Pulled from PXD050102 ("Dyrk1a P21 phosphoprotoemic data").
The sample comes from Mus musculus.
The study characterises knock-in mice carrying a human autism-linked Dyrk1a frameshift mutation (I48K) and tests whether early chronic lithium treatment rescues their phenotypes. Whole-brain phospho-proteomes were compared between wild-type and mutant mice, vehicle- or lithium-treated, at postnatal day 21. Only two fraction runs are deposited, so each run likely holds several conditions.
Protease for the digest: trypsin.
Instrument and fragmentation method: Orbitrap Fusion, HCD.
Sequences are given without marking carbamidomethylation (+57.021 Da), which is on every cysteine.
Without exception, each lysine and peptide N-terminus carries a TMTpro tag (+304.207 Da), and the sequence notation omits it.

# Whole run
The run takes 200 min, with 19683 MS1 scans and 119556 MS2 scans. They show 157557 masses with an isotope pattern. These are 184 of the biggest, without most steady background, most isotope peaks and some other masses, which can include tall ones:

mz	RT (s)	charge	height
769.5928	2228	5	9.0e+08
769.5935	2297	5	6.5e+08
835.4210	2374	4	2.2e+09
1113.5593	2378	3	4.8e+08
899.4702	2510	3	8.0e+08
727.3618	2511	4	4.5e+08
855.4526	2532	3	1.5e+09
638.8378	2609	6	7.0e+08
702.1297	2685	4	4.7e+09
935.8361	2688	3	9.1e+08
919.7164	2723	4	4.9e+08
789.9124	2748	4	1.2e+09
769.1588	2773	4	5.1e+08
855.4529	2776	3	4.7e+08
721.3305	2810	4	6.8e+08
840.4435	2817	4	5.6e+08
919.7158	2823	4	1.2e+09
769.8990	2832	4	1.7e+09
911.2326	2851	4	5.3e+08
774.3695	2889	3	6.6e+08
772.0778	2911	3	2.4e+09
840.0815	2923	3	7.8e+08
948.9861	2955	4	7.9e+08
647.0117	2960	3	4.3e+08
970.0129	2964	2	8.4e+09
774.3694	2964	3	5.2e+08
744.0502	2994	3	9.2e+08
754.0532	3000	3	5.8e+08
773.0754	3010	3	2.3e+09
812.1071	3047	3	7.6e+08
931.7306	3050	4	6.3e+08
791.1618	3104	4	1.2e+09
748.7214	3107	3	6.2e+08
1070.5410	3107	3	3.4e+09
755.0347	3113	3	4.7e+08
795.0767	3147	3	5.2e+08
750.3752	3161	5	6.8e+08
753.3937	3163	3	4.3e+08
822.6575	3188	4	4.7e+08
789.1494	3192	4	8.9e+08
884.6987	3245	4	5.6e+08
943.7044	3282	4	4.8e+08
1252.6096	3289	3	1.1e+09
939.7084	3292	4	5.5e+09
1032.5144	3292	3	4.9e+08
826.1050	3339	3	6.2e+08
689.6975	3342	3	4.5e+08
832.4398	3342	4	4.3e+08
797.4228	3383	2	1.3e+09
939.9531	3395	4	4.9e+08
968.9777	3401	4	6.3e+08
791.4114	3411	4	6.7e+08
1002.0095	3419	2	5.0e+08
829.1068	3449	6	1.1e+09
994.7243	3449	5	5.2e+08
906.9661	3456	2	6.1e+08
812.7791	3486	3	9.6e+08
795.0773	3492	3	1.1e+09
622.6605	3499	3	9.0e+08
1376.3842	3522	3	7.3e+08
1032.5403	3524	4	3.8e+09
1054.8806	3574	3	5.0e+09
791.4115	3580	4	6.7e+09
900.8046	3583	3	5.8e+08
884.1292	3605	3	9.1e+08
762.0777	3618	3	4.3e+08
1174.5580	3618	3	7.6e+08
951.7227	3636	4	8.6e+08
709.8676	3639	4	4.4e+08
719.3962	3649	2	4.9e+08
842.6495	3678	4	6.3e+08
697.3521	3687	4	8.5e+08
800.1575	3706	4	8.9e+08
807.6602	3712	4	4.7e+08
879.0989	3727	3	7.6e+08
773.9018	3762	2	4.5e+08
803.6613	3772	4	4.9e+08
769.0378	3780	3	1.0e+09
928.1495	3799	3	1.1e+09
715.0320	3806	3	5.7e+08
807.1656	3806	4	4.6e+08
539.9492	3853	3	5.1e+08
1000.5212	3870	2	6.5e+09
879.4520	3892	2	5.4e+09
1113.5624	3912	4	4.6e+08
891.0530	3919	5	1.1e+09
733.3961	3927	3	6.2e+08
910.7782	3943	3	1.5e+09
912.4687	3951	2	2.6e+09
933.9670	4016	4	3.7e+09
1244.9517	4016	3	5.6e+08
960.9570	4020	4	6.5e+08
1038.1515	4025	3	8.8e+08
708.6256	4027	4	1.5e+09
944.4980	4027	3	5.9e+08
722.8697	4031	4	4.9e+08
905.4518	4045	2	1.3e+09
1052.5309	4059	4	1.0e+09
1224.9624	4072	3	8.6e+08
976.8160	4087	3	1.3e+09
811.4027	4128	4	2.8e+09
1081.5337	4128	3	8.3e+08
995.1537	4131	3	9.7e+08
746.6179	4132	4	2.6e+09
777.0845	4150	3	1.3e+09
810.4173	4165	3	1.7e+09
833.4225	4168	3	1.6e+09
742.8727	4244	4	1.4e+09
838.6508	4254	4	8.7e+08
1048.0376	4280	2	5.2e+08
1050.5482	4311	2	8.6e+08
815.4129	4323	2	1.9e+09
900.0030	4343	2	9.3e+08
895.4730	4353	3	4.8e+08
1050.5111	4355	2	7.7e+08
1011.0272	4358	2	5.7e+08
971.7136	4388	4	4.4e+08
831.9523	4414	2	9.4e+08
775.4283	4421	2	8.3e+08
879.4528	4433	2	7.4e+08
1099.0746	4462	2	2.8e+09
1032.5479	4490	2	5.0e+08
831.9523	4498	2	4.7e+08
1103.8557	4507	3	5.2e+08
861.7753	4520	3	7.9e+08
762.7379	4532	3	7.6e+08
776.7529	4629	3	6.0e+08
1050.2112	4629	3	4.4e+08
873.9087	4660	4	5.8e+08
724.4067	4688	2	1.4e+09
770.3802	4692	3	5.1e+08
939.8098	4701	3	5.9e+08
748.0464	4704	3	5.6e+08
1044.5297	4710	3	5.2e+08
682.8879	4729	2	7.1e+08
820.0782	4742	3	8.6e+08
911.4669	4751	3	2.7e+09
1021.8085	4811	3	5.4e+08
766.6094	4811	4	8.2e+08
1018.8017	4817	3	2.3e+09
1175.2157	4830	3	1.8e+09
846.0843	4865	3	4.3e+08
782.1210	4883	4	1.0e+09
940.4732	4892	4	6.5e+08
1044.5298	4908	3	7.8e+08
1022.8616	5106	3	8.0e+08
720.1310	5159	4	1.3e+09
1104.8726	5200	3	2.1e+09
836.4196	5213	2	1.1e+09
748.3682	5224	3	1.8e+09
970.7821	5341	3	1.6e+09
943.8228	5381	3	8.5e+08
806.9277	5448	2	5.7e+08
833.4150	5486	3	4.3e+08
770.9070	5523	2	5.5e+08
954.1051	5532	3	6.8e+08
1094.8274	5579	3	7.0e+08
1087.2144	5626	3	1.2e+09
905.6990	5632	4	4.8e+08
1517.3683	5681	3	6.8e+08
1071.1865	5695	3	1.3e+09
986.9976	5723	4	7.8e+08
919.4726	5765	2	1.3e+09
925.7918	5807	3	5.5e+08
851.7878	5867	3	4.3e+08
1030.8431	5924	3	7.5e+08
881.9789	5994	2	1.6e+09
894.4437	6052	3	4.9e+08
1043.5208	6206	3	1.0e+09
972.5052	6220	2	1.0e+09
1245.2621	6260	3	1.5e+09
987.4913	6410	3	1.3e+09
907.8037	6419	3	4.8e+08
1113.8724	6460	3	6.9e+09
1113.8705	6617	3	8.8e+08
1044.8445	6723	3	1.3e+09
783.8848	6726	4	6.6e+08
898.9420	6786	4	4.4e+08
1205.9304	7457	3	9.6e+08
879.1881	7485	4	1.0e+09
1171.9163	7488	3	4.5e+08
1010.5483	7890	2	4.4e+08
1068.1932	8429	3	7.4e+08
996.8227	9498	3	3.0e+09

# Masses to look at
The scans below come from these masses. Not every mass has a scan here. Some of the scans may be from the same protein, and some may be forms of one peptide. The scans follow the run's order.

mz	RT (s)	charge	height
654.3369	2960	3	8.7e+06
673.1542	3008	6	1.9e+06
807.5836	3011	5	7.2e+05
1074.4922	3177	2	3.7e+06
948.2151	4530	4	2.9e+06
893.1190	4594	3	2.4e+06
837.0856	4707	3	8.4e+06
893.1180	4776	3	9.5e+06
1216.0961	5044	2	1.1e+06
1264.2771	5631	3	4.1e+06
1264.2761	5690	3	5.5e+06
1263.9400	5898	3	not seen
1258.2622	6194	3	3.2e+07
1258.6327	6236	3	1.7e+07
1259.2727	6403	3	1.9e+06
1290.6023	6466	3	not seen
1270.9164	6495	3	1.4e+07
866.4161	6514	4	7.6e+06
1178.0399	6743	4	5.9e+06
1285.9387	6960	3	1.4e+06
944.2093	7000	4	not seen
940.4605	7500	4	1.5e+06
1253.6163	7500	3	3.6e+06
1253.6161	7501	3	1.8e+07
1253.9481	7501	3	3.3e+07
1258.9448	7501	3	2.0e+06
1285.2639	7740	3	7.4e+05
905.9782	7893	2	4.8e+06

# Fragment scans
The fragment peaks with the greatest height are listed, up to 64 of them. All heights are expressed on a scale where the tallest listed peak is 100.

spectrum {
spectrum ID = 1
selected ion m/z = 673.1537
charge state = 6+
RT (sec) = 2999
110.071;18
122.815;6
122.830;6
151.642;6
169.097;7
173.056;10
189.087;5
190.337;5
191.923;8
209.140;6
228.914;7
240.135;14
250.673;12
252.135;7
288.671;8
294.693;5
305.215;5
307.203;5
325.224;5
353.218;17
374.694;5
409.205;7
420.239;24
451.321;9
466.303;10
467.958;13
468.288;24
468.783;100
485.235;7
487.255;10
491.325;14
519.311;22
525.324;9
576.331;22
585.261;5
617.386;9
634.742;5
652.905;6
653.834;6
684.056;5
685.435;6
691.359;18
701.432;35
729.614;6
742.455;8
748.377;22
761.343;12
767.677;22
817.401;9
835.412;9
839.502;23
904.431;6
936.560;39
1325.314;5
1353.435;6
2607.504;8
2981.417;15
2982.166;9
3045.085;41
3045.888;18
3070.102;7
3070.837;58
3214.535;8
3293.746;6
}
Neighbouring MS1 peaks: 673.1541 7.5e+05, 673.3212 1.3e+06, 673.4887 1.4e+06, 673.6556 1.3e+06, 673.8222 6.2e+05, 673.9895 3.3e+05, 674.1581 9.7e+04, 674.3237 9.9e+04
Peptide matches: {"DVGDGSS[Phospho]TSSAGSGGS[Phospho]PDHHHHVPAALLPPGPHK": "20%", "DVGDGSSTS[Phospho]SAGSGGS[Phospho]PDHHHHVPAALLPPGPHK": "10%", "DVGDGSSTSS[Phospho]AGSGGS[Phospho]PDHHHHVPAALLPPGPHK": "5%", "DVGDGSS[Phospho]TS[Phospho]SAGSGGSPDHHHHVPAALLPPGPHK": "5%"}
Marked peaks for the leading candidate: [(110.071, "immonium H"), (169.097, "internal PA"), (173.056, "internal GD"), (189.087, "internal TS"), (240.135, "internal PAA"), (252.135, "internal PPG"), (294.693, "y2 2+"), (305.215, "whole tag"), (353.218, "internal PAAL"), (420.239, "b1"), (451.321, "y1"), (466.303, "internal PAALL"), (467.958, "y11 3+"), (468.783, "y6 2+"), (519.311, "b2"), (525.324, "y7 2+"), (576.331, "b3"), (617.386, "y9 2+"), (652.905, "y10 2+"), (685.435, "y3"), (691.359, "b4"), (701.432, "y11 2+"), (742.455, "y4"), (748.377, "b5"), (817.401, "b6-H2O"), (835.412, "b6"), (839.502, "y5"), (904.431, "b7-H3PO4"), (936.560, "y6")]

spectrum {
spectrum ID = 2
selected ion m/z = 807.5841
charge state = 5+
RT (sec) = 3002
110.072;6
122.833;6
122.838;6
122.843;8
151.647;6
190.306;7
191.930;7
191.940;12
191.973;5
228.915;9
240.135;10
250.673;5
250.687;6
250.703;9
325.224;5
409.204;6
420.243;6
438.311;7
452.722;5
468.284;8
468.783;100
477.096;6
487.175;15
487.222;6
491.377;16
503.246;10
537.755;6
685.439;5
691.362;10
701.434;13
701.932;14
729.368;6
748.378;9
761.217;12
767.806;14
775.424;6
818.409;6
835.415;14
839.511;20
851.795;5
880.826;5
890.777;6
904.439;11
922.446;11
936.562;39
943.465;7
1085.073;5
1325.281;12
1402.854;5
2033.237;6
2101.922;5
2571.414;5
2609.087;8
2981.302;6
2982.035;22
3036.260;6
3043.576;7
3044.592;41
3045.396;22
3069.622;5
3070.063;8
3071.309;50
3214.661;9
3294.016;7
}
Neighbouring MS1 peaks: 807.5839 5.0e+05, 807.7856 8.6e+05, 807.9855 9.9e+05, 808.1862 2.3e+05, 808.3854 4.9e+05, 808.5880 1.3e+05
Peptide matches: {"DVGDGSS[Phospho]TSSAGSGGS[Phospho]PDHHHHVPAALLPPGPHK": "20%", "DVGDGSST[Phospho]SSAGSGGS[Phospho]PDHHHHVPAALLPPGPHK": "15%", "DVGDGSSTS[Phospho]SAGSGGS[Phospho]PDHHHHVPAALLPPGPHK": "5%", "DVGDGSS[Phospho]TS[Phospho]SAGSGGSPDHHHHVPAALLPPGPHK": "5%"}
Marked peaks for the leading candidate: [(110.072, "immonium H"), (240.135, "internal PAA"), (420.243, "b1"), (468.783, "y6 2+"), (685.439, "y3"), (691.362, "b4"), (701.434, "y11 2+"), (701.932, "y11 2+ isotope"), (748.378, "b5"), (835.415, "b6"), (839.511, "y5"), (904.439, "b7-H3PO4"), (936.562, "y6")]

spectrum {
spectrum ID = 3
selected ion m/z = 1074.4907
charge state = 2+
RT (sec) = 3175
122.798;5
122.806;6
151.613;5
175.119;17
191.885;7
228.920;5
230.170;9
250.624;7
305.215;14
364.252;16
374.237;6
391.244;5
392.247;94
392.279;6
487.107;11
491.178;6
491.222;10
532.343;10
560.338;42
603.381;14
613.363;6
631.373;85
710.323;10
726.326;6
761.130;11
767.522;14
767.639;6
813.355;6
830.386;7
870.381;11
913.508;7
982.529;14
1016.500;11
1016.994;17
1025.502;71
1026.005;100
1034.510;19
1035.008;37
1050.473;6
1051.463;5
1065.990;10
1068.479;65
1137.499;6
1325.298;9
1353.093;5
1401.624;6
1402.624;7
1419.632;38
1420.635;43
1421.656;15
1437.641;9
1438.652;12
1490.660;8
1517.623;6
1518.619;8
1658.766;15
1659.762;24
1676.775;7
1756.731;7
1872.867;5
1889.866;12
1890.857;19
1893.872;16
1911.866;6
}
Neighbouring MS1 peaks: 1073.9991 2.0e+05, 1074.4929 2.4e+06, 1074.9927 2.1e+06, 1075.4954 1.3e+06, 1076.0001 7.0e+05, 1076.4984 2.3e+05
Peptide matches: {"SPAAPGQS[Phospho]PTGSVCYER": "99%"}
Marked peaks: [(175.119, "y1"), (305.215, "whole tag"), (364.252, "a1"), (392.247, "b1"), (532.343, "a3"), (560.338, "b3"), (603.381, "a4"), (613.363, "b4-H2O"), (631.373, "b4"), (710.323, "y13-H3PO4 2+"), (726.326, "y5"), (813.355, "y6"), (870.381, "y7"), (913.508, "b7"), (982.529, "b8-H3PO4"), (1025.502, "p-H3PO4 2+"), (1026.005, "p-H3PO4 2+ isotope"), (1050.473, "y9-H2O"), (1051.463, "y9-NH3"), (1065.990, "p-NH3 2+"), (1068.479, "y9"), (1137.499, "y10-H3PO4"), (1419.632, "y13-H3PO4"), (1420.635, "y13-H3PO4 isotope"), (1490.660, "y14-H3PO4"), (1517.623, "y13"), (1518.619, "y13 isotope"), (1658.766, "y16-H3PO4"), (1659.762, "y16-H3PO4 isotope"), (1756.731, "y16")]

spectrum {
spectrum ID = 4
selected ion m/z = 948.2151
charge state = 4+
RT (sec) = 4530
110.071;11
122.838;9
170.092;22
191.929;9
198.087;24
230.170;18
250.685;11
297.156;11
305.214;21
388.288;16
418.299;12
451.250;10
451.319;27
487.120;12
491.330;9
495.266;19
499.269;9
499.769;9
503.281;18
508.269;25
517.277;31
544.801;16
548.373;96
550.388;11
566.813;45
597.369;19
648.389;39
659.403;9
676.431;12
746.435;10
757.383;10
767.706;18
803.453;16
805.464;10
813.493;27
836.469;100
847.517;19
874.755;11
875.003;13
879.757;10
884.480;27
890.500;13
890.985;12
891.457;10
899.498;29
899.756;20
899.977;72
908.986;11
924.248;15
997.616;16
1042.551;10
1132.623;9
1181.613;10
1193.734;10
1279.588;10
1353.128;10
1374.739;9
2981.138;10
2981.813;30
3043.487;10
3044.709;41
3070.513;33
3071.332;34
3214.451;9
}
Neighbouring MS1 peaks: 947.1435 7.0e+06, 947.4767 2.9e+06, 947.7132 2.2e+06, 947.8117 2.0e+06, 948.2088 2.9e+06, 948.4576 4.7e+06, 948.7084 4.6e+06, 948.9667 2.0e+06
Peptide matches: {"LTETM[Oxidation]TNVLEGDSMDQDVES[Phospho]PVAIHQPK with an M+1 precursor": "75%", "LTETM[Oxidation]TNVLEGDS[Phospho]MDQDVESPVAIHQPK with an M+1 precursor": "5%"}
Marked peaks for the leading candidate: [(110.071, "immonium H"), (305.214, "whole tag"), (418.299, "b1"), (451.319, "y1"), (548.373, "y2"), (597.369, "y8 2+"), (648.389, "b3"), (659.403, "y3-NH3"), (676.431, "y3"), (803.453, "y12-H3PO4 2+"), (813.493, "y4"), (997.616, "y6"), (1193.734, "y8"), (3043.487, "y25-H3PO4")]

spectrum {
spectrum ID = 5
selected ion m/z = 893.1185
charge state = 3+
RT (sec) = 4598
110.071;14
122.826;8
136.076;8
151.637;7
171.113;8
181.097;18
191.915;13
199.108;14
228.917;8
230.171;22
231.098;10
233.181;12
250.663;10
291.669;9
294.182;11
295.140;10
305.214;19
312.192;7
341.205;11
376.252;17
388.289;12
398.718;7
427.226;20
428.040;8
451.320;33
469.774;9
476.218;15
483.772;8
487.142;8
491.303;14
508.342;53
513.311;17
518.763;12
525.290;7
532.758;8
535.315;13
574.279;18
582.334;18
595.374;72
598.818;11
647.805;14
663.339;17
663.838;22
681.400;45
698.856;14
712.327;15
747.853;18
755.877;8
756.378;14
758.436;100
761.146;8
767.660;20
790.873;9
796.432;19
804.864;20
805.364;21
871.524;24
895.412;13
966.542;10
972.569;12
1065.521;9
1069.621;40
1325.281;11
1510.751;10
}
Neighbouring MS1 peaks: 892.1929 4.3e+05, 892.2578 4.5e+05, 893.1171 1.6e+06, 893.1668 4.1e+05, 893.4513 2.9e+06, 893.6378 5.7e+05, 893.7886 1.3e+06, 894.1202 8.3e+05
Peptide matches: {"AHS[Phospho]VN[Deamidated]GITEEANPTIYSGK": "90%"}
Marked peaks: [(110.071, "immonium H"), (136.076, "immonium Y"), (171.113, "internal GI"), (181.097, "internal PT-H2O"), (199.108, "internal PT"), (231.098, "internal TE"), (291.669, "b3-H3PO4 2+"), (294.182, "internal PTI-H2O"), (305.214, "whole tag"), (312.192, "internal PTI"), (341.205, "b4-H3PO4 2+"), (376.252, "b1"), (398.718, "b5-H3PO4 2+"), (427.226, "b6-H3PO4 2+"), (451.320, "y1"), (476.218, "b6 2+"), (483.772, "b7-H3PO4 2+"), (508.342, "y2"), (513.311, "b2"), (532.758, "b7 2+"), (535.315, "y7 2+"), (574.279, "b8-H2O 2+"), (582.334, "b3-H3PO4"), (595.374, "y3"), (598.818, "b9-H3PO4 2+"), (647.805, "b9 2+"), (663.339, "b10-H3PO4 2+"), (663.838, "b10-H3PO4 2+ isotope"), (681.400, "b4-H3PO4"), (698.856, "b11-H3PO4 2+"), (712.327, "b10 2+"), (755.877, "b12-H3PO4 2+"), (756.378, "b12-H3PO4 2+ isotope"), (758.436, "y4"), (796.432, "b5-H3PO4"), (804.864, "b12 2+"), (805.364, "b12 2+ isotope"), (871.524, "y5"), (966.542, "b7-H3PO4"), (972.569, "y6"), (1069.621, "y7"), (1510.751, "b12-H3PO4")]

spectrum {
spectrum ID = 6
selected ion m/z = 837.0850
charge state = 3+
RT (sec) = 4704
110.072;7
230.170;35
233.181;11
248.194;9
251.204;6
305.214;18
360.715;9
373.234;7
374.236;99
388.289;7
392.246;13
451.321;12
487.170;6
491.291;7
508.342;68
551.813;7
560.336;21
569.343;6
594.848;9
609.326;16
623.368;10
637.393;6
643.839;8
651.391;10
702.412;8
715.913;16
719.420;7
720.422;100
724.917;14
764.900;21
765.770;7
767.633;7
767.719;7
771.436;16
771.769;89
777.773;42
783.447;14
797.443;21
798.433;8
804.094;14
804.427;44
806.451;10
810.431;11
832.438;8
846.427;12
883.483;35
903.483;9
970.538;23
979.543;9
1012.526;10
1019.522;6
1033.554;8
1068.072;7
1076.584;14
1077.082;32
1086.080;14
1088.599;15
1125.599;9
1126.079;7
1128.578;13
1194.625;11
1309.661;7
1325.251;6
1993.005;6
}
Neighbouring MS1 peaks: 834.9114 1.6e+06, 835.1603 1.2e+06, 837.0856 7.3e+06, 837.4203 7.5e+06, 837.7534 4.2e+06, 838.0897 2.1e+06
Peptide matches: {"S[Phospho]PTKDS[Phospho]LEYPDGK": "98%"}
Marked peaks: [(305.214, "whole tag"), (360.715, "y4 2+"), (451.321, "y1"), (508.342, "y2"), (551.813, "b4 2+"), (560.336, "b5-H3PO4 2+"), (609.326, "b5 2+"), (623.368, "y3"), (643.839, "b6-H3PO4 2+"), (702.412, "y4-H2O"), (720.422, "y4"), (764.900, "b8-H3PO4 2+"), (804.427, "p-H3PO4 3+"), (846.427, "b9-H3PO4 2+"), (883.483, "y5"), (970.538, "y12-H3PO4 2+"), (1012.526, "y6"), (1019.522, "y12 2+"), (1194.625, "y8-H3PO4"), (1309.661, "y9-H3PO4")]

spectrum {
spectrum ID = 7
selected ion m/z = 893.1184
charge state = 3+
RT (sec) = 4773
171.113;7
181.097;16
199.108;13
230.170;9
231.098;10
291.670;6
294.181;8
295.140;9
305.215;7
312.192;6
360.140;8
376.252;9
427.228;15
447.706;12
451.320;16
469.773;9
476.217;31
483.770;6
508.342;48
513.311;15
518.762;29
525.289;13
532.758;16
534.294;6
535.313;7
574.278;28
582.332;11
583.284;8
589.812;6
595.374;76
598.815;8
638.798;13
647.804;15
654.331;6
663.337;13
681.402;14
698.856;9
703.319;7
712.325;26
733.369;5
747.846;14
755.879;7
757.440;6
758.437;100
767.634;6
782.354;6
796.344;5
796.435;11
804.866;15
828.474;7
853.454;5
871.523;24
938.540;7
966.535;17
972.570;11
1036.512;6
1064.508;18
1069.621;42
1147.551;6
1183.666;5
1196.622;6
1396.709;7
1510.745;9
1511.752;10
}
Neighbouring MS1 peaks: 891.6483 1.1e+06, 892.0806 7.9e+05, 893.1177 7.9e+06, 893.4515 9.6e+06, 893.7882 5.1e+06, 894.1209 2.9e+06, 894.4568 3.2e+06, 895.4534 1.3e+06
Same precursor as scan 5, but 3 min later. The peaks in common include that scan's y1, y2, y3, y4, y5, y6, y7 and y7 2+.
Peptide matches: {"AHS[Phospho]VN[Deamidated]GITEEANPTIYSGK": "90%"}
Marked peaks: [(171.113, "internal GI"), (181.097, "internal PT-H2O"), (199.108, "internal PT"), (231.098, "internal TE"), (291.670, "b3-H3PO4 2+"), (294.181, "internal PTI-H2O"), (305.215, "whole tag"), (312.192, "internal PTI"), (360.140, "internal TEE"), (376.252, "b1"), (427.228, "b6-H3PO4 2+"), (447.706, "b5 2+"), (451.320, "y1"), (476.217, "b6 2+"), (483.770, "b7-H3PO4 2+"), (508.342, "y2"), (513.311, "b2"), (532.758, "b7 2+"), (534.294, "b8-H3PO4 2+"), (535.313, "y7 2+"), (574.278, "b8-H2O 2+"), (582.332, "b3-H3PO4"), (583.284, "b8 2+"), (595.374, "y3"), (598.815, "b9-H3PO4 2+"), (638.798, "b9-H2O 2+"), (647.804, "b9 2+"), (663.337, "b10-H3PO4 2+"), (681.402, "b4-H3PO4"), (698.856, "b11-H3PO4 2+"), (703.319, "b10-H2O 2+"), (712.325, "b10 2+"), (747.846, "b11 2+"), (755.879, "b12-H3PO4 2+"), (758.437, "y4"), (796.435, "b5-H3PO4"), (804.866, "b12 2+"), (853.454, "b6-H3PO4"), (871.523, "y5"), (966.535, "b7-H3PO4"), (972.570, "y6"), (1036.512, "b17-H3PO4 2+"), (1064.508, "b7"), (1069.621, "y7"), (1147.551, "b8-H2O"), (1183.666, "y8"), (1196.622, "b9-H3PO4"), (1396.709, "b11-H3PO4"), (1510.745, "b12-H3PO4"), (1511.752, "b12-H3PO4 isotope")]

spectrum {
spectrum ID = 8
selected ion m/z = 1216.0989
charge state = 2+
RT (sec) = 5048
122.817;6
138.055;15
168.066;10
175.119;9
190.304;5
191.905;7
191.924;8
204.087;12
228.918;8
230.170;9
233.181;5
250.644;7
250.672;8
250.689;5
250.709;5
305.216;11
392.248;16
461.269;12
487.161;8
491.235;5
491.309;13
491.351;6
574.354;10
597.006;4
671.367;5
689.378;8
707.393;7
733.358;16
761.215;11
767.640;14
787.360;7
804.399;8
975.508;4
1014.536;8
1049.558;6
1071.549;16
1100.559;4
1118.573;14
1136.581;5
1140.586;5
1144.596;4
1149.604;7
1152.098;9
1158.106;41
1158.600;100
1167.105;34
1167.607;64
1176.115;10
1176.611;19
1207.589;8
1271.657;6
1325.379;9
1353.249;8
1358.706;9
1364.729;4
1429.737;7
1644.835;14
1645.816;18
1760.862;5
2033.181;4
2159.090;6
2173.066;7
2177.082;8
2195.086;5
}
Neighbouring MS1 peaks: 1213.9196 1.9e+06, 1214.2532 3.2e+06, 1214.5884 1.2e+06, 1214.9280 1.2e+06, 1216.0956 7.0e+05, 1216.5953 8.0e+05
Peptide matches: {"SS[Phospho]IDSQASLSGPLAGSAAGSGAR": "95%"}
Marked peaks: [(175.119, "y1"), (305.216, "whole tag"), (392.248, "b1"), (461.269, "b2-H3PO4"), (574.354, "b3-H3PO4"), (689.378, "b4-H3PO4"), (733.358, "y9"), (787.360, "b4"), (804.399, "y10"), (975.508, "b7-H3PO4"), (1014.536, "y12"), (1071.549, "y13"), (1140.586, "y14-H2O"), (1158.600, "y14"), (1167.105, "p-H3PO4 2+"), (1167.607, "p-H3PO4 2+ isotope"), (1207.589, "p-NH3 2+"), (1358.706, "y16"), (1429.737, "y17"), (1644.835, "y19"), (2159.090, "b22-H3PO4")]

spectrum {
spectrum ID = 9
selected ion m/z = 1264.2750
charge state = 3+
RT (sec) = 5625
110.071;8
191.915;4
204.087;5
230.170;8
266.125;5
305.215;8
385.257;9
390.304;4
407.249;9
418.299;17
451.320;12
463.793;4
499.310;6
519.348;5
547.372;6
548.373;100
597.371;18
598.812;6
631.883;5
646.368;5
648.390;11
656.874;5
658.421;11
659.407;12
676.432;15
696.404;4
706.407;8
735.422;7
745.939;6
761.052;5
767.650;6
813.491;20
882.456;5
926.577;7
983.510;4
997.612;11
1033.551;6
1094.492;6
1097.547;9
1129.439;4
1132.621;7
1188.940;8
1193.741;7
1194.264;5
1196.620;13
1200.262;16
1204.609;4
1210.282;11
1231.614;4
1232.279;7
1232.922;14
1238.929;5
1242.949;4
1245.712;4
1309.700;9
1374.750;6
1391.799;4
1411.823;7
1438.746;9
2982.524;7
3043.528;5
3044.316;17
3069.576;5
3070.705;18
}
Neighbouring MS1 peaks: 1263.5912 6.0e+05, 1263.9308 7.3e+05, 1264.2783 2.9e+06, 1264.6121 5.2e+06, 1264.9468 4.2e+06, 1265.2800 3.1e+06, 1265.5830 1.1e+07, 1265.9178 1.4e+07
Peptide matches: {"LTESM[Oxidation]TNVLEGDSM[Oxidation]DQDVES[Phospho]PVAIHQPK": "99%"}
Marked peaks: [(110.071, "immonium H"), (266.125, "internal HQ"), (305.215, "whole tag"), (390.304, "a1"), (407.249, "y4 2+"), (418.299, "b1"), (451.320, "y1"), (463.793, "y5 2+"), (499.310, "y6 2+"), (519.348, "b2"), (548.373, "y2"), (597.371, "y8 2+"), (631.883, "y9-H3PO4 2+"), (646.368, "internal PVAIHQ"), (648.390, "b3"), (658.421, "y3-H2O"), (659.407, "y3-NH3"), (676.432, "y3"), (696.404, "y10-H3PO4 2+"), (735.422, "b4"), (745.939, "y11-H3PO4 2+"), (813.491, "y4"), (882.456, "b5"), (926.577, "y5"), (983.510, "b6"), (997.612, "y6"), (1033.551, "b7-CH4SO"), (1097.547, "b7"), (1132.621, "b8-CH4SO"), (1193.741, "y8"), (1196.620, "b8"), (1231.614, "p-H3PO4 3+"), (1242.949, "p-CH4SO 3+"), (1309.700, "b9"), (1374.750, "b10-CH4SO"), (1391.799, "y10-H3PO4"), (1438.746, "b10")]

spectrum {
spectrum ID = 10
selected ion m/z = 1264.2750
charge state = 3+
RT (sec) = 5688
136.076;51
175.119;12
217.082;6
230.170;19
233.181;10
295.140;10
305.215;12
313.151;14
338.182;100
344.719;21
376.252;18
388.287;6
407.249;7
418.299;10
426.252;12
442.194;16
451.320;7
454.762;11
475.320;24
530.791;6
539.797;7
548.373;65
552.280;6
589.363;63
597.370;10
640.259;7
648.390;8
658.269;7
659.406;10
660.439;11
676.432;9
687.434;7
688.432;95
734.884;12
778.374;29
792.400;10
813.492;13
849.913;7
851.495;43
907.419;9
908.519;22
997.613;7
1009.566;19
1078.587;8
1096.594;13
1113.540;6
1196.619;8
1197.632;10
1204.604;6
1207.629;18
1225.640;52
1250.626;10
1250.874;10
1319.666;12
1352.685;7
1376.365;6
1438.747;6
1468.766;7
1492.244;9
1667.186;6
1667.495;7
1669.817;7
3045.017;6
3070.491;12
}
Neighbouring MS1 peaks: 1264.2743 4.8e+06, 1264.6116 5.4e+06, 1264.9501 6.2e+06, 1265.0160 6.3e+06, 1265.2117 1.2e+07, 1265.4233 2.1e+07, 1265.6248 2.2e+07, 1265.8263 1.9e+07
Same precursor as scan 9. Shared peaks include scan 9's b10, y1, y2, y3, y4, y4 2+, y6 and y8 2+.
Peptide matches: {"LTESM[Oxidation]TNVLEGDSM[Oxidation]DQDVES[Phospho]PVAIHQPK": "65%", "LTESM[Oxidation]TNVLEGDS[Phospho]M[Oxidation]DQDVESPVAIHQPK": "20%"}
Marked peaks for the leading candidate: [(305.215, "whole tag"), (407.249, "y4 2+"), (418.299, "b1"), (451.320, "y1"), (548.373, "y2"), (597.370, "y8 2+"), (648.390, "b3"), (659.406, "y3-NH3"), (676.432, "y3"), (813.492, "y4"), (997.613, "y6"), (1196.619, "b8"), (1197.632, "b8 isotope"), (1438.747, "b10")]

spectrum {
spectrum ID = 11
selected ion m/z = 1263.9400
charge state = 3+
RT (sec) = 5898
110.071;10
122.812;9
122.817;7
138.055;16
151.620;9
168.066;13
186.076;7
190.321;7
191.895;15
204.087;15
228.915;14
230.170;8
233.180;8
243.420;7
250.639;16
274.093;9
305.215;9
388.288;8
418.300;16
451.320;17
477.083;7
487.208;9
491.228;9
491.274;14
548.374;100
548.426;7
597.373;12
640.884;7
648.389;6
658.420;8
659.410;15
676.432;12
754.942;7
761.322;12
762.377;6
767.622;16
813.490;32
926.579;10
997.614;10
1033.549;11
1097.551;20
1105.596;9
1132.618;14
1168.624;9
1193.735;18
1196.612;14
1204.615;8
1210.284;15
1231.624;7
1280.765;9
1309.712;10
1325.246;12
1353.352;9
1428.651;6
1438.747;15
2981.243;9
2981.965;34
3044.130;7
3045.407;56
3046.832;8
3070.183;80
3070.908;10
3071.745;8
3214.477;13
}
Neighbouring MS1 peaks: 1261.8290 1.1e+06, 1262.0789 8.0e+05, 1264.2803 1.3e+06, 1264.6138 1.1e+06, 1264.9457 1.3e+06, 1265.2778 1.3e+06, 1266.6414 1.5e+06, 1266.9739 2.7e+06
Peptide matches: {"LTETMT[Phospho]NVLEGDSM[Oxidation]DQDVESPVAIHQPK with an M+1 precursor": "30%", "LTET[Phospho]MTNVLEGDSM[Oxidation]DQDVESPVAIHQPK with an M+1 precursor": "30%", "LTETM[Oxidation]TNVLEGDS[Phospho]MDQDVESPVAIHQPK with an M+1 precursor": "20%", "LTETMTNVLEGDS[Phospho]M[Oxidation]DQDVESPVAIHQPK with an M+1 precursor": "5%"}
Marked peaks for the leading candidate: [(110.071, "immonium H"), (305.215, "whole tag"), (418.300, "b1"), (451.320, "y1"), (548.374, "y2"), (597.373, "y8 2+"), (640.884, "y9 2+"), (648.389, "b3"), (658.420, "y3-H2O"), (659.410, "y3-NH3"), (676.432, "y3"), (754.942, "y11 2+"), (813.490, "y4"), (926.579, "y5"), (997.614, "y6"), (1193.735, "y8"), (1280.765, "y9")]

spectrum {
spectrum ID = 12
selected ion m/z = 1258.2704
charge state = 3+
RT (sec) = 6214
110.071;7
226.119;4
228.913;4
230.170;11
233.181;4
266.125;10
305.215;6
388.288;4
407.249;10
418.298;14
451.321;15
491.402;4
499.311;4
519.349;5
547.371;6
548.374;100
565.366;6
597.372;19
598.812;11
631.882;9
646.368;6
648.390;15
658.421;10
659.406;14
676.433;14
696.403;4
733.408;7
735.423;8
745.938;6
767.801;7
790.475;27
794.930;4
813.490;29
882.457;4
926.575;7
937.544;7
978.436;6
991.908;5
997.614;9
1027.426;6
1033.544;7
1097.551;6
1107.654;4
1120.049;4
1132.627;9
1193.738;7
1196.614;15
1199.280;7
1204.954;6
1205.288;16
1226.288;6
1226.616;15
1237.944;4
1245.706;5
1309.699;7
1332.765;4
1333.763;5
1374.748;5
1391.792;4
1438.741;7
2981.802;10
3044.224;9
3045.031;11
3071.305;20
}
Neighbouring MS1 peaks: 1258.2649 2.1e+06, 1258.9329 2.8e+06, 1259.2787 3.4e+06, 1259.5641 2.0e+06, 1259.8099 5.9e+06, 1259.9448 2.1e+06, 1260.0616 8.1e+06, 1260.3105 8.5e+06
Peptide matches: {"LTETMTNVLEGDSMDQDVES[Phospho]PVAIHQPK": "90%"}
Marked peaks: [(110.071, "immonium H"), (226.119, "internal QP"), (266.125, "internal HQ"), (305.215, "whole tag"), (407.249, "y4 2+"), (418.298, "b1"), (451.321, "y1"), (499.311, "y6 2+"), (519.349, "b2"), (548.374, "y2"), (597.372, "y8 2+"), (631.882, "y9-H3PO4 2+"), (646.368, "internal PVAIHQ"), (648.390, "b3"), (658.421, "y3-H2O"), (659.406, "y3-NH3"), (676.433, "y3"), (696.403, "y10-H3PO4 2+"), (745.938, "y11-H3PO4 2+"), (794.930, "y11 2+"), (813.490, "y4"), (926.575, "y5"), (997.614, "y6"), (1120.049, "y18-H3PO4 2+"), (1193.738, "y8"), (1391.792, "y10-H3PO4")]

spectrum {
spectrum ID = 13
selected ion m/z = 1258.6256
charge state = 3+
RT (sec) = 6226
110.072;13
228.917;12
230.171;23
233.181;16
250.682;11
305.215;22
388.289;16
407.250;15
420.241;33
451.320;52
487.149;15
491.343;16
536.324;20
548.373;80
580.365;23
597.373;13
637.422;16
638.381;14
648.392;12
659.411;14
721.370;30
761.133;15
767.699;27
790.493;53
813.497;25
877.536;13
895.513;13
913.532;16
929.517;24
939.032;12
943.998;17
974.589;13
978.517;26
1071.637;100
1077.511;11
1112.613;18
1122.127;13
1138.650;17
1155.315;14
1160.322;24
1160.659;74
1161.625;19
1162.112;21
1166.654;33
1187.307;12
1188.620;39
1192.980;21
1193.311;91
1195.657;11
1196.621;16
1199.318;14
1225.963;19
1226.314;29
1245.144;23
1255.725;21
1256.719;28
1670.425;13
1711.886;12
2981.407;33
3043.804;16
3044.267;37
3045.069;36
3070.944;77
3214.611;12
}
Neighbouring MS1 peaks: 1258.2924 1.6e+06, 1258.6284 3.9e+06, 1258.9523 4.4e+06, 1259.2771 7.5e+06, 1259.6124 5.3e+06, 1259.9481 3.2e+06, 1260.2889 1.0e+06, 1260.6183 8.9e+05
Peptide matches: {"LTET[Phospho]MTNVLEGDSMDQDVESPVAIHQPK with an M+1 precursor": "30%", "LTETMT[Phospho]NVLEGDSMDQDVESPVAIHQPK with an M+1 precursor": "25%"}
Marked peaks for the leading candidate: [(110.072, "immonium H"), (305.215, "whole tag"), (407.250, "y4 2+"), (451.320, "y1"), (548.373, "y2"), (597.373, "y8 2+"), (648.392, "b3"), (659.411, "y3-NH3"), (813.497, "y4")]

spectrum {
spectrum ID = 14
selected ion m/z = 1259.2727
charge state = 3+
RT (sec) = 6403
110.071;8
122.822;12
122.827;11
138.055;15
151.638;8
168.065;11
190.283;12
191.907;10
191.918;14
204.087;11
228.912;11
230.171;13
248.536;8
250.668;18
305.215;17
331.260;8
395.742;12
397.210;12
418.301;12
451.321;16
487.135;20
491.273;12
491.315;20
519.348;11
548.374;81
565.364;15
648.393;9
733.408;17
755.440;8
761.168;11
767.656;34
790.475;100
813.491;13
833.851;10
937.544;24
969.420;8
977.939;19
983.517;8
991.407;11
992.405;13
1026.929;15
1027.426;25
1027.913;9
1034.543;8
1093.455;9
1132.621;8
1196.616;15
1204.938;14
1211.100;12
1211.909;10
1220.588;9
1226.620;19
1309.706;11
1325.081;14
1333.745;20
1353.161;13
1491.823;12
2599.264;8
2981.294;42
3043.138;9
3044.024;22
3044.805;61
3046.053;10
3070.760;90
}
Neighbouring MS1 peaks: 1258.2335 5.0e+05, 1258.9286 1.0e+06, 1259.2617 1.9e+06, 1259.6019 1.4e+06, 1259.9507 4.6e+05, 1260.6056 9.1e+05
Peptide matches: {"LTESM[Oxidation]TNVLEGDSMDQDVES[Phospho]PVAIHQPK with an M+1 precursor": "65%", "LTESM[Oxidation]TNVLEGDS[Phospho]MDQDVESPVAIHQPK with an M+1 precursor": "25%"}
Marked peaks for the leading candidate: [(110.071, "immonium H"), (305.215, "whole tag"), (418.301, "b1"), (451.321, "y1"), (519.348, "b2"), (548.374, "y2"), (648.393, "b3"), (813.491, "y4"), (983.517, "b6"), (1132.621, "b8-CH4SO"), (1196.616, "b8"), (1309.706, "b9")]

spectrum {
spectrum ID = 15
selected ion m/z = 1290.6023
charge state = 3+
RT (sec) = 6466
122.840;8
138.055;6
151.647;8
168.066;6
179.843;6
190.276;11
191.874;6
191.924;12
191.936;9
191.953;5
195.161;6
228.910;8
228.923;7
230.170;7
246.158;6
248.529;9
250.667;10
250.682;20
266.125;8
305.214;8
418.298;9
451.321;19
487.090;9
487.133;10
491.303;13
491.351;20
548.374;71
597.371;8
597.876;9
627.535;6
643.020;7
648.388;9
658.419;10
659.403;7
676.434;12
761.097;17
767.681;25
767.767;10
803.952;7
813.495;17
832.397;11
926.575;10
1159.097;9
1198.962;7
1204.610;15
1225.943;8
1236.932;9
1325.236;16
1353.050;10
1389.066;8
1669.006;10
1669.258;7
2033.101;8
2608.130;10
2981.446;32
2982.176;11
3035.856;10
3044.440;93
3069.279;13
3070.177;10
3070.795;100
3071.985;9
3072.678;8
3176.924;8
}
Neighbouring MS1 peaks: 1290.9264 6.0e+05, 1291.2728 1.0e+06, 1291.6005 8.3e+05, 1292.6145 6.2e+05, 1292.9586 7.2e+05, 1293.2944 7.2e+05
Peptide matches: {"LTETM[Oxidation]T[Phospho]NVLEGDSMDQDVES[Phospho]PVAIHQPK with an M+1 precursor": "20%", "LTET[Phospho]M[Oxidation]TNVLEGDSMDQDVES[Phospho]PVAIHQPK with an M+1 precursor": "15%", "LTET[Phospho]M[Oxidation]T[Phospho]NVLEGDSMDQDVESPVAIHQPK with an M+1 precursor": "15%", "LTETM[Oxidation]T[Phospho]NVLEGDS[Phospho]MDQDVESPVAIHQPK with an M+1 precursor": "10%"}
Marked peaks for the leading candidate: [(305.214, "whole tag"), (418.298, "b1"), (451.321, "y1"), (491.351, "a2"), (548.374, "y2"), (597.371, "y8 2+"), (597.876, "y8 2+ isotope"), (648.388, "b3"), (658.419, "y3-H2O"), (659.403, "y3-NH3"), (676.434, "y3"), (813.495, "y4"), (926.575, "y5")]

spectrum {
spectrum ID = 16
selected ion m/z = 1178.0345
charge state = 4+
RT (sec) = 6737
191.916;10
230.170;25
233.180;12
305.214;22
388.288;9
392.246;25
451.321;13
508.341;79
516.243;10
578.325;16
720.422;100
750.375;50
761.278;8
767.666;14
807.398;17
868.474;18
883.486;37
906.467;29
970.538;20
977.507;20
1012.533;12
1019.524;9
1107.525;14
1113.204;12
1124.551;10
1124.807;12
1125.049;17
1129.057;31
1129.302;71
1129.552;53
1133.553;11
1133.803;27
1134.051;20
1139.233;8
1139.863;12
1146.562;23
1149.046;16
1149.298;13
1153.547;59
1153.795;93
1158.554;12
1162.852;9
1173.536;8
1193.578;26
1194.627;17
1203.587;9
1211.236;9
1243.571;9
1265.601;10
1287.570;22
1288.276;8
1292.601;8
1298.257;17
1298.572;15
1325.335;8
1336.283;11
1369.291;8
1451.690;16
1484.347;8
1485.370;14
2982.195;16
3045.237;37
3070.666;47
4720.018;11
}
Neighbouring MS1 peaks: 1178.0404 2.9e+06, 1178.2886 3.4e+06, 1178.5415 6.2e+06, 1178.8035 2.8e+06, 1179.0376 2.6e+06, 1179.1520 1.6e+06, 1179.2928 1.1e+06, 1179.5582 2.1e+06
Compared with scan 6, the neutral mass is about 2199.88 Da heavier. Recurring here: that scan's y1, y2, y4, y5, y6 and y12 2+.
Peptide matches: {"SWGDGVATDCCETTFIEDRS[Phospho]PTKDS[Phospho]LEYPDGK": "85%"}
Marked peaks: [(305.214, "whole tag"), (392.246, "b1"), (451.321, "y1"), (508.341, "y2"), (578.325, "b2"), (720.422, "y4"), (750.375, "b4"), (807.398, "b5"), (883.486, "y5"), (906.467, "b6"), (970.538, "y12-H3PO4 2+"), (977.507, "b7"), (1012.533, "y6"), (1019.524, "y12 2+"), (1153.547, "p-H3PO4 4+"), (1153.795, "p-H3PO4 4+ isotope"), (1173.536, "p-H2O 4+"), (1193.578, "b9"), (1194.627, "y8-H3PO4"), (1287.570, "b20-H3PO4 2+"), (1292.601, "y8")]

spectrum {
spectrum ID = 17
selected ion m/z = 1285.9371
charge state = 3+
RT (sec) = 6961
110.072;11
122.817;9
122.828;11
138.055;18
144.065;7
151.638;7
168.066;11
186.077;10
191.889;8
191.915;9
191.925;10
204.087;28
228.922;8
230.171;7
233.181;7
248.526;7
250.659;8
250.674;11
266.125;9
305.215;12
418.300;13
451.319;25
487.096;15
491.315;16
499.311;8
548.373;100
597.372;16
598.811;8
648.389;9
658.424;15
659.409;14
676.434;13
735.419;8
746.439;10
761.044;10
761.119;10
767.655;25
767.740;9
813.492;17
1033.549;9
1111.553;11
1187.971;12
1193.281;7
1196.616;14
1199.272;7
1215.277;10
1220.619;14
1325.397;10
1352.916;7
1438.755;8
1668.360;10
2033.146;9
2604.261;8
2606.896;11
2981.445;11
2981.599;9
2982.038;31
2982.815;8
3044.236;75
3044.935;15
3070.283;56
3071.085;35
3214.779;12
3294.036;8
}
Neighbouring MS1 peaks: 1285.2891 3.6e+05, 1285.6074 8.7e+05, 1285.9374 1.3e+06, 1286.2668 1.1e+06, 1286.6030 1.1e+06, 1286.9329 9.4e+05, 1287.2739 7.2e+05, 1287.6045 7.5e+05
Peptide matches: {"LTESM[Oxidation]TNVLEGDS[Phospho]MDQDVES[Phospho]PVAIHQPK with an M+1 precursor": "85%"}
Marked peaks: [(110.072, "immonium H"), (305.215, "whole tag"), (418.300, "b1"), (451.319, "y1"), (499.311, "y6 2+"), (548.373, "y2"), (597.372, "y8 2+"), (648.389, "b3"), (658.424, "y3-H2O"), (659.409, "y3-NH3"), (676.434, "y3"), (735.419, "b4"), (813.492, "y4"), (1033.549, "b7-CH4SO"), (1196.616, "b8"), (1438.755, "b10")]

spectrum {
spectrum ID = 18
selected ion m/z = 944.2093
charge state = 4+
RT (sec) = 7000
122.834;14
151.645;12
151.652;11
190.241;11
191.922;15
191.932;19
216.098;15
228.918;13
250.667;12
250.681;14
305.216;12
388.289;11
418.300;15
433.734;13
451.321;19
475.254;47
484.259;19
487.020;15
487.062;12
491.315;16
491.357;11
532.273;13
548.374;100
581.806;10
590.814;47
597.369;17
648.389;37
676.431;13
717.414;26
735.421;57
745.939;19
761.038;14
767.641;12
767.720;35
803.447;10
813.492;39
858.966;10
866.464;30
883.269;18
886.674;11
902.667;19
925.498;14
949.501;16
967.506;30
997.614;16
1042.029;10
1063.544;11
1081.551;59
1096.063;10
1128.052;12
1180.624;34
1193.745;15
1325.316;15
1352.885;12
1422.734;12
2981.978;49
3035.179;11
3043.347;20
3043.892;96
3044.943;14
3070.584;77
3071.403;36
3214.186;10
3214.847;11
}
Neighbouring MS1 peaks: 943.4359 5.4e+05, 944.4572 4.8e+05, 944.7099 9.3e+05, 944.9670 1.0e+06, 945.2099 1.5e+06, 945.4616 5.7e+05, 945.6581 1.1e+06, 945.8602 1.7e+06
Peptide matches: {"LTETMTNVLEGDSMDQDVES[Phospho]PVAIHQPK with an M+1 precursor": "65%", "LTET[Phospho]MTN[Deamidated]VLEGDSMDQDVESPVAIHQPK": "10%", "LTET[Phospho]MTNVLEGDSMDQDVESPVAIHQPK with an M+1 precursor": "10%", "LTETMT[Phospho]NVLEGDSMDQDVESPVAIHQPK with an M+1 precursor": "5%"}
Marked peaks for the leading candidate: [(305.216, "whole tag"), (418.300, "b1"), (451.321, "y1"), (491.357, "a2"), (548.374, "y2"), (597.369, "y8 2+"), (648.389, "b3"), (676.431, "y3"), (745.939, "y11-H3PO4 2+"), (803.447, "y12-H3PO4 2+"), (813.492, "y4"), (997.614, "y6"), (1193.745, "y8")]

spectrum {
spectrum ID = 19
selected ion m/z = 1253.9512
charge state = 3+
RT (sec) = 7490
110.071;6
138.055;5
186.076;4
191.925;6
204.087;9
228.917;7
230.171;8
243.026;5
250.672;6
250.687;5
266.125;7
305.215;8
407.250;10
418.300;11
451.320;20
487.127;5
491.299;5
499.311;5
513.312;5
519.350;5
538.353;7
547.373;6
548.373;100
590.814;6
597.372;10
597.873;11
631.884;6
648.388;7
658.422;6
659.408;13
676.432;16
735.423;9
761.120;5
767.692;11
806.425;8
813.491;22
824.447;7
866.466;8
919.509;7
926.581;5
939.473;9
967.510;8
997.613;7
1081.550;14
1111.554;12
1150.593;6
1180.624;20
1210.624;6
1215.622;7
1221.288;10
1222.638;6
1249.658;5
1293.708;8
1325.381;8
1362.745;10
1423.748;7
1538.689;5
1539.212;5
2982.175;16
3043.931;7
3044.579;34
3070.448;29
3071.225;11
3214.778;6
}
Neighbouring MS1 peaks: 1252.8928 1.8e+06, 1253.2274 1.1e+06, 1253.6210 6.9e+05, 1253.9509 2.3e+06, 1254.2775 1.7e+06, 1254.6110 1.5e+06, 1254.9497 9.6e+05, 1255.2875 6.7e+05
Peptide matches: {"LTESMTNVLEGDSMDQDVES[Phospho]PVAIHQPK with an M+1 precursor": "90%"}
Marked peaks: [(110.071, "immonium H"), (266.125, "internal HQ"), (305.215, "whole tag"), (407.250, "y4 2+"), (418.300, "b1"), (451.320, "y1"), (499.311, "y6 2+"), (519.350, "b2"), (548.373, "y2"), (597.372, "y8 2+"), (597.873, "y8 2+ isotope"), (631.884, "y9-H3PO4 2+"), (648.388, "b3"), (658.422, "y3-H2O"), (659.408, "y3-NH3"), (676.432, "y3"), (735.423, "b4"), (813.491, "y4"), (866.466, "b5"), (926.581, "y5"), (967.510, "b6"), (997.613, "y6"), (1081.550, "b7"), (1180.624, "b8"), (1293.708, "b9")]

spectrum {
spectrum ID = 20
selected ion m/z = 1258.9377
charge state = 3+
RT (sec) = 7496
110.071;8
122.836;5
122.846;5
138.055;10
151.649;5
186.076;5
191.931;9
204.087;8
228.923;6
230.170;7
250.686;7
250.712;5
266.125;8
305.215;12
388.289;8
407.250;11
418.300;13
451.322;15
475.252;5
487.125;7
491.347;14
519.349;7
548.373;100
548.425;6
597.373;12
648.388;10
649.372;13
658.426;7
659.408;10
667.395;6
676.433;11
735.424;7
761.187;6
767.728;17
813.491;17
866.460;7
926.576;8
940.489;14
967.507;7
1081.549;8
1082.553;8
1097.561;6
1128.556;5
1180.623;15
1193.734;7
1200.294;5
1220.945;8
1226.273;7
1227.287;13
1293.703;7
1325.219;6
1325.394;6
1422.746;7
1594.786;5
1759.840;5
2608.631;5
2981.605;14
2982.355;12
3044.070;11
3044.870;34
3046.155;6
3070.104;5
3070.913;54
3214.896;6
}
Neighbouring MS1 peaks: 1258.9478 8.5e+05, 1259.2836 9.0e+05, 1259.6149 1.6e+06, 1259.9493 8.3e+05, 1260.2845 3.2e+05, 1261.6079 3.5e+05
Against scan 9, this peptide measures about 16.01 Da lighter. The peaks in common include that scan's y1, y2, y3, y4, y4 2+, y5, y8 and y8 2+. Moved by the same mass: that scan's b5 to 866.460, b6 to 967.507, b7 to 1081.549, b8 to 1180.623, b9 to 1293.703.
Peptide matches: {"LTESMTNVLEGDSM[Oxidation]DQDVES[Phospho]PVAIHQPK": "85%", "LTESMTNVLEGDS[Phospho]M[Oxidation]DQDVESPVAIHQPK": "15%"}
Marked peaks for the leading candidate: [(110.071, "immonium H"), (266.125, "internal HQ"), (305.215, "whole tag"), (407.250, "y4 2+"), (418.300, "b1"), (451.322, "y1"), (491.347, "a2"), (519.349, "b2"), (548.373, "y2"), (597.373, "y8 2+"), (648.388, "b3"), (658.426, "y3-H2O"), (659.408, "y3-NH3"), (676.433, "y3"), (735.424, "b4"), (813.491, "y4"), (866.460, "b5"), (926.576, "y5"), (967.507, "b6"), (1081.549, "b7"), (1082.553, "b7 isotope"), (1180.623, "b8"), (1193.734, "y8"), (1226.273, "p-H3PO4 3+"), (1293.703, "b9"), (1422.746, "b10"), (1594.786, "b12")]

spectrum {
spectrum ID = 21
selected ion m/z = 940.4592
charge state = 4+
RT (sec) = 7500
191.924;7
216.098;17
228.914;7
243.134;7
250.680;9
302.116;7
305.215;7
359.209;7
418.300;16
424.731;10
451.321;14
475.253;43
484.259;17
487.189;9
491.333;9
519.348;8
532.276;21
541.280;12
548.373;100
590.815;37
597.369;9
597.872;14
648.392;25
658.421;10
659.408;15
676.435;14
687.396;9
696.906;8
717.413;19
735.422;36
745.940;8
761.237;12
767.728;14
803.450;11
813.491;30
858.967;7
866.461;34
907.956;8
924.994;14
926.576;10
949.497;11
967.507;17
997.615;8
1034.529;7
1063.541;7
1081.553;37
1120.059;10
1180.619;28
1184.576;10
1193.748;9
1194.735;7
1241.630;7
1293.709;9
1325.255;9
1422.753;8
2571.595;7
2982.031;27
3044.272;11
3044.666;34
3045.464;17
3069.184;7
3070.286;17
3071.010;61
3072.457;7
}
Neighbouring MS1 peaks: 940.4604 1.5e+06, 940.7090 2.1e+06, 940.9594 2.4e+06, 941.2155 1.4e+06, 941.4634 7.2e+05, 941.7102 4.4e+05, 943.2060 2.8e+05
Against scan 20, the neutral mass is about 15.98 Da lighter. Recurring here: scan 20's b10, y1, y2, y3, y4, y5, y8 and y8 2+.
Peptide matches: {"LTESMTNVLEGDSMDQDVES[Phospho]PVAIHQPK": "99%"}
Marked peaks: [(216.098, "internal TN"), (243.134, "internal LE"), (305.215, "whole tag"), (418.300, "b1"), (451.321, "y1"), (519.348, "b2"), (548.373, "y2"), (597.369, "y8 2+"), (648.392, "b3"), (658.421, "y3-H2O"), (659.408, "y3-NH3"), (676.435, "y3"), (717.413, "b4-H2O"), (735.422, "b4"), (745.940, "y11-H3PO4 2+"), (803.450, "y12-H3PO4 2+"), (813.491, "y4"), (866.461, "b5"), (907.956, "y13-NH3 2+"), (924.994, "y14-H3PO4 2+"), (926.576, "y5"), (949.497, "b6-H2O"), (967.507, "b6"), (997.615, "y6"), (1063.541, "b7-H2O"), (1081.553, "b7"), (1120.059, "y18-H3PO4 2+"), (1180.619, "b8"), (1184.576, "y19-H3PO4 2+"), (1193.748, "y8"), (1293.709, "b9"), (1422.753, "b10")]

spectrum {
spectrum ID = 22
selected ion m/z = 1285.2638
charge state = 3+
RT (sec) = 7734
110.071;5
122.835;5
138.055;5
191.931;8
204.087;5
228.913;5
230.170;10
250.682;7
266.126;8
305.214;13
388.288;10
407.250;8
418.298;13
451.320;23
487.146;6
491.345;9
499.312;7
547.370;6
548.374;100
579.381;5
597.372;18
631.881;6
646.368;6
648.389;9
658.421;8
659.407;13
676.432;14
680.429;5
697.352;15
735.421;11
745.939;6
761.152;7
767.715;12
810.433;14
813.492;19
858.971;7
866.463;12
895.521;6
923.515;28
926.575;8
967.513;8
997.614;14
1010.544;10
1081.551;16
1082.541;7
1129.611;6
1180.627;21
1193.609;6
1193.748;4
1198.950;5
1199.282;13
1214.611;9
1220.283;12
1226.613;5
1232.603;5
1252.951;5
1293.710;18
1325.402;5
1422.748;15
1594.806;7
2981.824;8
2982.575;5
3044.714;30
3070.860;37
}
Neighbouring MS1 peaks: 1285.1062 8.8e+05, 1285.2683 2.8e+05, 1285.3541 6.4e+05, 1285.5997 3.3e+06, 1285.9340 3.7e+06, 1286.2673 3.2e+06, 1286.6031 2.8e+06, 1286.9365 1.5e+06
Peptide matches: {"LTETMT[Phospho]NVLEGDSMDQDVES[Phospho]PVAIHQPK with an M+1 precursor": "50%", "LTET[Phospho]MTNVLEGDSMDQDVES[Phospho]PVAIHQPK with an M+1 precursor": "30%", "LTETMTNVLEGDS[Phospho]MDQDVES[Phospho]PVAIHQPK with an M+1 precursor": "5%"}
Marked peaks for the leading candidate: [(110.071, "immonium H"), (305.214, "whole tag"), (407.250, "y4 2+"), (418.298, "b1"), (451.320, "y1"), (499.312, "y6 2+"), (548.374, "y2"), (597.372, "y8 2+"), (631.881, "y9-H3PO4 2+"), (646.368, "internal PVAIHQ"), (648.389, "b3"), (658.421, "y3-H2O"), (659.407, "y3-NH3"), (676.432, "y3"), (745.939, "y11-H3PO4 2+"), (813.492, "y4"), (926.575, "y5"), (997.614, "y6")]

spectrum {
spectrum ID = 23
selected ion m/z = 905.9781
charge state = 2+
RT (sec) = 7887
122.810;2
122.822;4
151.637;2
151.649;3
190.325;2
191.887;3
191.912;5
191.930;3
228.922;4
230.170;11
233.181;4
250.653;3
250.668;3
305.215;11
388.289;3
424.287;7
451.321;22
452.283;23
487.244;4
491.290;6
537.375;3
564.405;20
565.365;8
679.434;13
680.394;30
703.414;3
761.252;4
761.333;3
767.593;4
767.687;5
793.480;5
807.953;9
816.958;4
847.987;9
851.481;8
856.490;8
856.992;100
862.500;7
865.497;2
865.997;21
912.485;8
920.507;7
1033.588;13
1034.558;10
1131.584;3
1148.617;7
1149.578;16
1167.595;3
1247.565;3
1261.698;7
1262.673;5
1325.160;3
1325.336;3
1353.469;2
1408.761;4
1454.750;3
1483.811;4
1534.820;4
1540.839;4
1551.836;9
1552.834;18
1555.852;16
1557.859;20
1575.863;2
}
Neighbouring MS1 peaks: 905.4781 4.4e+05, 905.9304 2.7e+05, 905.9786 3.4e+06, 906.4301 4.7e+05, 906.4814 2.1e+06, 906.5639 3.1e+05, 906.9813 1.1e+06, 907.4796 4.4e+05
Peptide matches: {"FIDLS[Phospho]GDDIK": "99%"}
Marked peaks: [(305.215, "whole tag"), (424.287, "a1"), (451.321, "y1"), (452.283, "b1"), (537.375, "a2"), (564.405, "y2"), (565.365, "b2"), (679.434, "y3"), (680.394, "b3"), (793.480, "b4"), (851.481, "y5"), (856.992, "p-H3PO4 2+"), (862.500, "b5-H3PO4"), (920.507, "y6-H3PO4"), (1033.588, "y7-H3PO4"), (1034.558, "b7-H3PO4"), (1148.617, "y8-H3PO4"), (1149.578, "b8-H3PO4"), (1247.565, "b8"), (1261.698, "y9-H3PO4"), (1262.673, "b9-H3PO4")]

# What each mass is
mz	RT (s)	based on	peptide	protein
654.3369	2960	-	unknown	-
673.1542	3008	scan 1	DVGDGSS[Phospho]TSSAGSGGS[Phospho]PDHHHHVPAALLPPGPHK (only a guess)	Ccdc85c, if the peptide is right
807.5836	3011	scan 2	DVGDGSS[Phospho]TSSAGSGGS[Phospho]PDHHHHVPAALLPPGPHK (only a guess)	Ccdc85c, if the peptide is right
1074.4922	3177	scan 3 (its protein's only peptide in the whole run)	SPAAPGQS[Phospho]PTGSVCYER	Csde1 (rests on one peptide)
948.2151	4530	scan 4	LTETM[Oxidation]TNVLEGDSMDQDVES[Phospho]PVAIHQPK with an M+1 precursor (uncertain)	a variant or close relative of Kcnj6, if the peptide is right
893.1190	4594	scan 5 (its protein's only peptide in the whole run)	AHS[Phospho]VN[Deamidated]GITEEANPTIYSGK	Csde1 (rests on one peptide)
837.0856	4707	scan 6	S[Phospho]PTKDS[Phospho]LEYPDGK	Syndig1
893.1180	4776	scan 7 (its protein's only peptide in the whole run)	AHS[Phospho]VN[Deamidated]GITEEANPTIYSGK	Csde1 (rests on one peptide)
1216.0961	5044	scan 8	SS[Phospho]IDSQASLSGPLAGSAAGSGAR	Ccdc85c
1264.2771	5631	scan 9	LTESM[Oxidation]TNVLEGDSM[Oxidation]DQDVES[Phospho]PVAIHQPK	Kcnj6
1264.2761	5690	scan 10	LTESM[Oxidation]TNVLEGDSM[Oxidation]DQDVES[Phospho]PVAIHQPK (site uncertain)	Kcnj6
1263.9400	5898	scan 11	LTETMT[Phospho]NVLEGDSM[Oxidation]DQDVESPVAIHQPK with an M+1 precursor (site uncertain)	a variant or close relative of Kcnj6
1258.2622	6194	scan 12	LTETMTNVLEGDSMDQDVES[Phospho]PVAIHQPK	a variant or close relative of Kcnj6
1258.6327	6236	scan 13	LTET[Phospho]MTNVLEGDSMDQDVESPVAIHQPK with an M+1 precursor (only a guess)	a variant or close relative of Kcnj6, if the peptide is right
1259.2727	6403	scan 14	LTESM[Oxidation]TNVLEGDSMDQDVES[Phospho]PVAIHQPK with an M+1 precursor (site uncertain)	Kcnj6
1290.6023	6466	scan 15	LTETM[Oxidation]T[Phospho]NVLEGDSMDQDVES[Phospho]PVAIHQPK with an M+1 precursor (only a guess)	a variant or close relative of Kcnj6, if the peptide is right
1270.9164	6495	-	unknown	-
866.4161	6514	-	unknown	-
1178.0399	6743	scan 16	SWGDGVATDCCETTFIEDRS[Phospho]PTKDS[Phospho]LEYPDGK	Syndig1
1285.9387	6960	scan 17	LTESM[Oxidation]TNVLEGDS[Phospho]MDQDVES[Phospho]PVAIHQPK with an M+1 precursor	Kcnj6
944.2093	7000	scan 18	LTETMTNVLEGDSMDQDVES[Phospho]PVAIHQPK with an M+1 precursor (modification uncertain)	a variant or close relative of Kcnj6
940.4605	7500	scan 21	LTESMTNVLEGDSMDQDVES[Phospho]PVAIHQPK	Kcnj6
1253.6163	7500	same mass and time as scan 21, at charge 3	LTESMTNVLEGDSMDQDVES[Phospho]PVAIHQPK	Kcnj6
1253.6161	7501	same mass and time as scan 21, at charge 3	LTESMTNVLEGDSMDQDVES[Phospho]PVAIHQPK	Kcnj6
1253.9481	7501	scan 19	LTESMTNVLEGDSMDQDVES[Phospho]PVAIHQPK with an M+1 precursor	Kcnj6
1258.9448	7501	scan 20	LTESMTNVLEGDSM[Oxidation]DQDVES[Phospho]PVAIHQPK (site uncertain)	Kcnj6
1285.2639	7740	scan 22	LTETMT[Phospho]NVLEGDSMDQDVES[Phospho]PVAIHQPK with an M+1 precursor (site uncertain)	a variant or close relative of Kcnj6
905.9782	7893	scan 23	FIDLS[Phospho]GDDIK	Syndig1

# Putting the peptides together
- Scans 3, 5 and 7: 2 peptides of Cold shock domain-containing protein E1 (Csde1, Q91W50). These scans cover residues 116-132 and 582-600 of its 798 residues.
- Scans 6, 16 and 23: 3 peptides of Synapse differentiation-inducing gene protein 1 (Syndig1, A2ANU3). These scans cover residues 101-142 of its 258 residues.
- Scans 9, 10, 11, 12, 14, 17, 18, 19, 20, 21 and 22: 2 peptides of G protein-activated inward rectifier potassium channel 2 (Kcnj6, P48542) or of its close relatives. Scans 4, 13 and 15 may belong here too.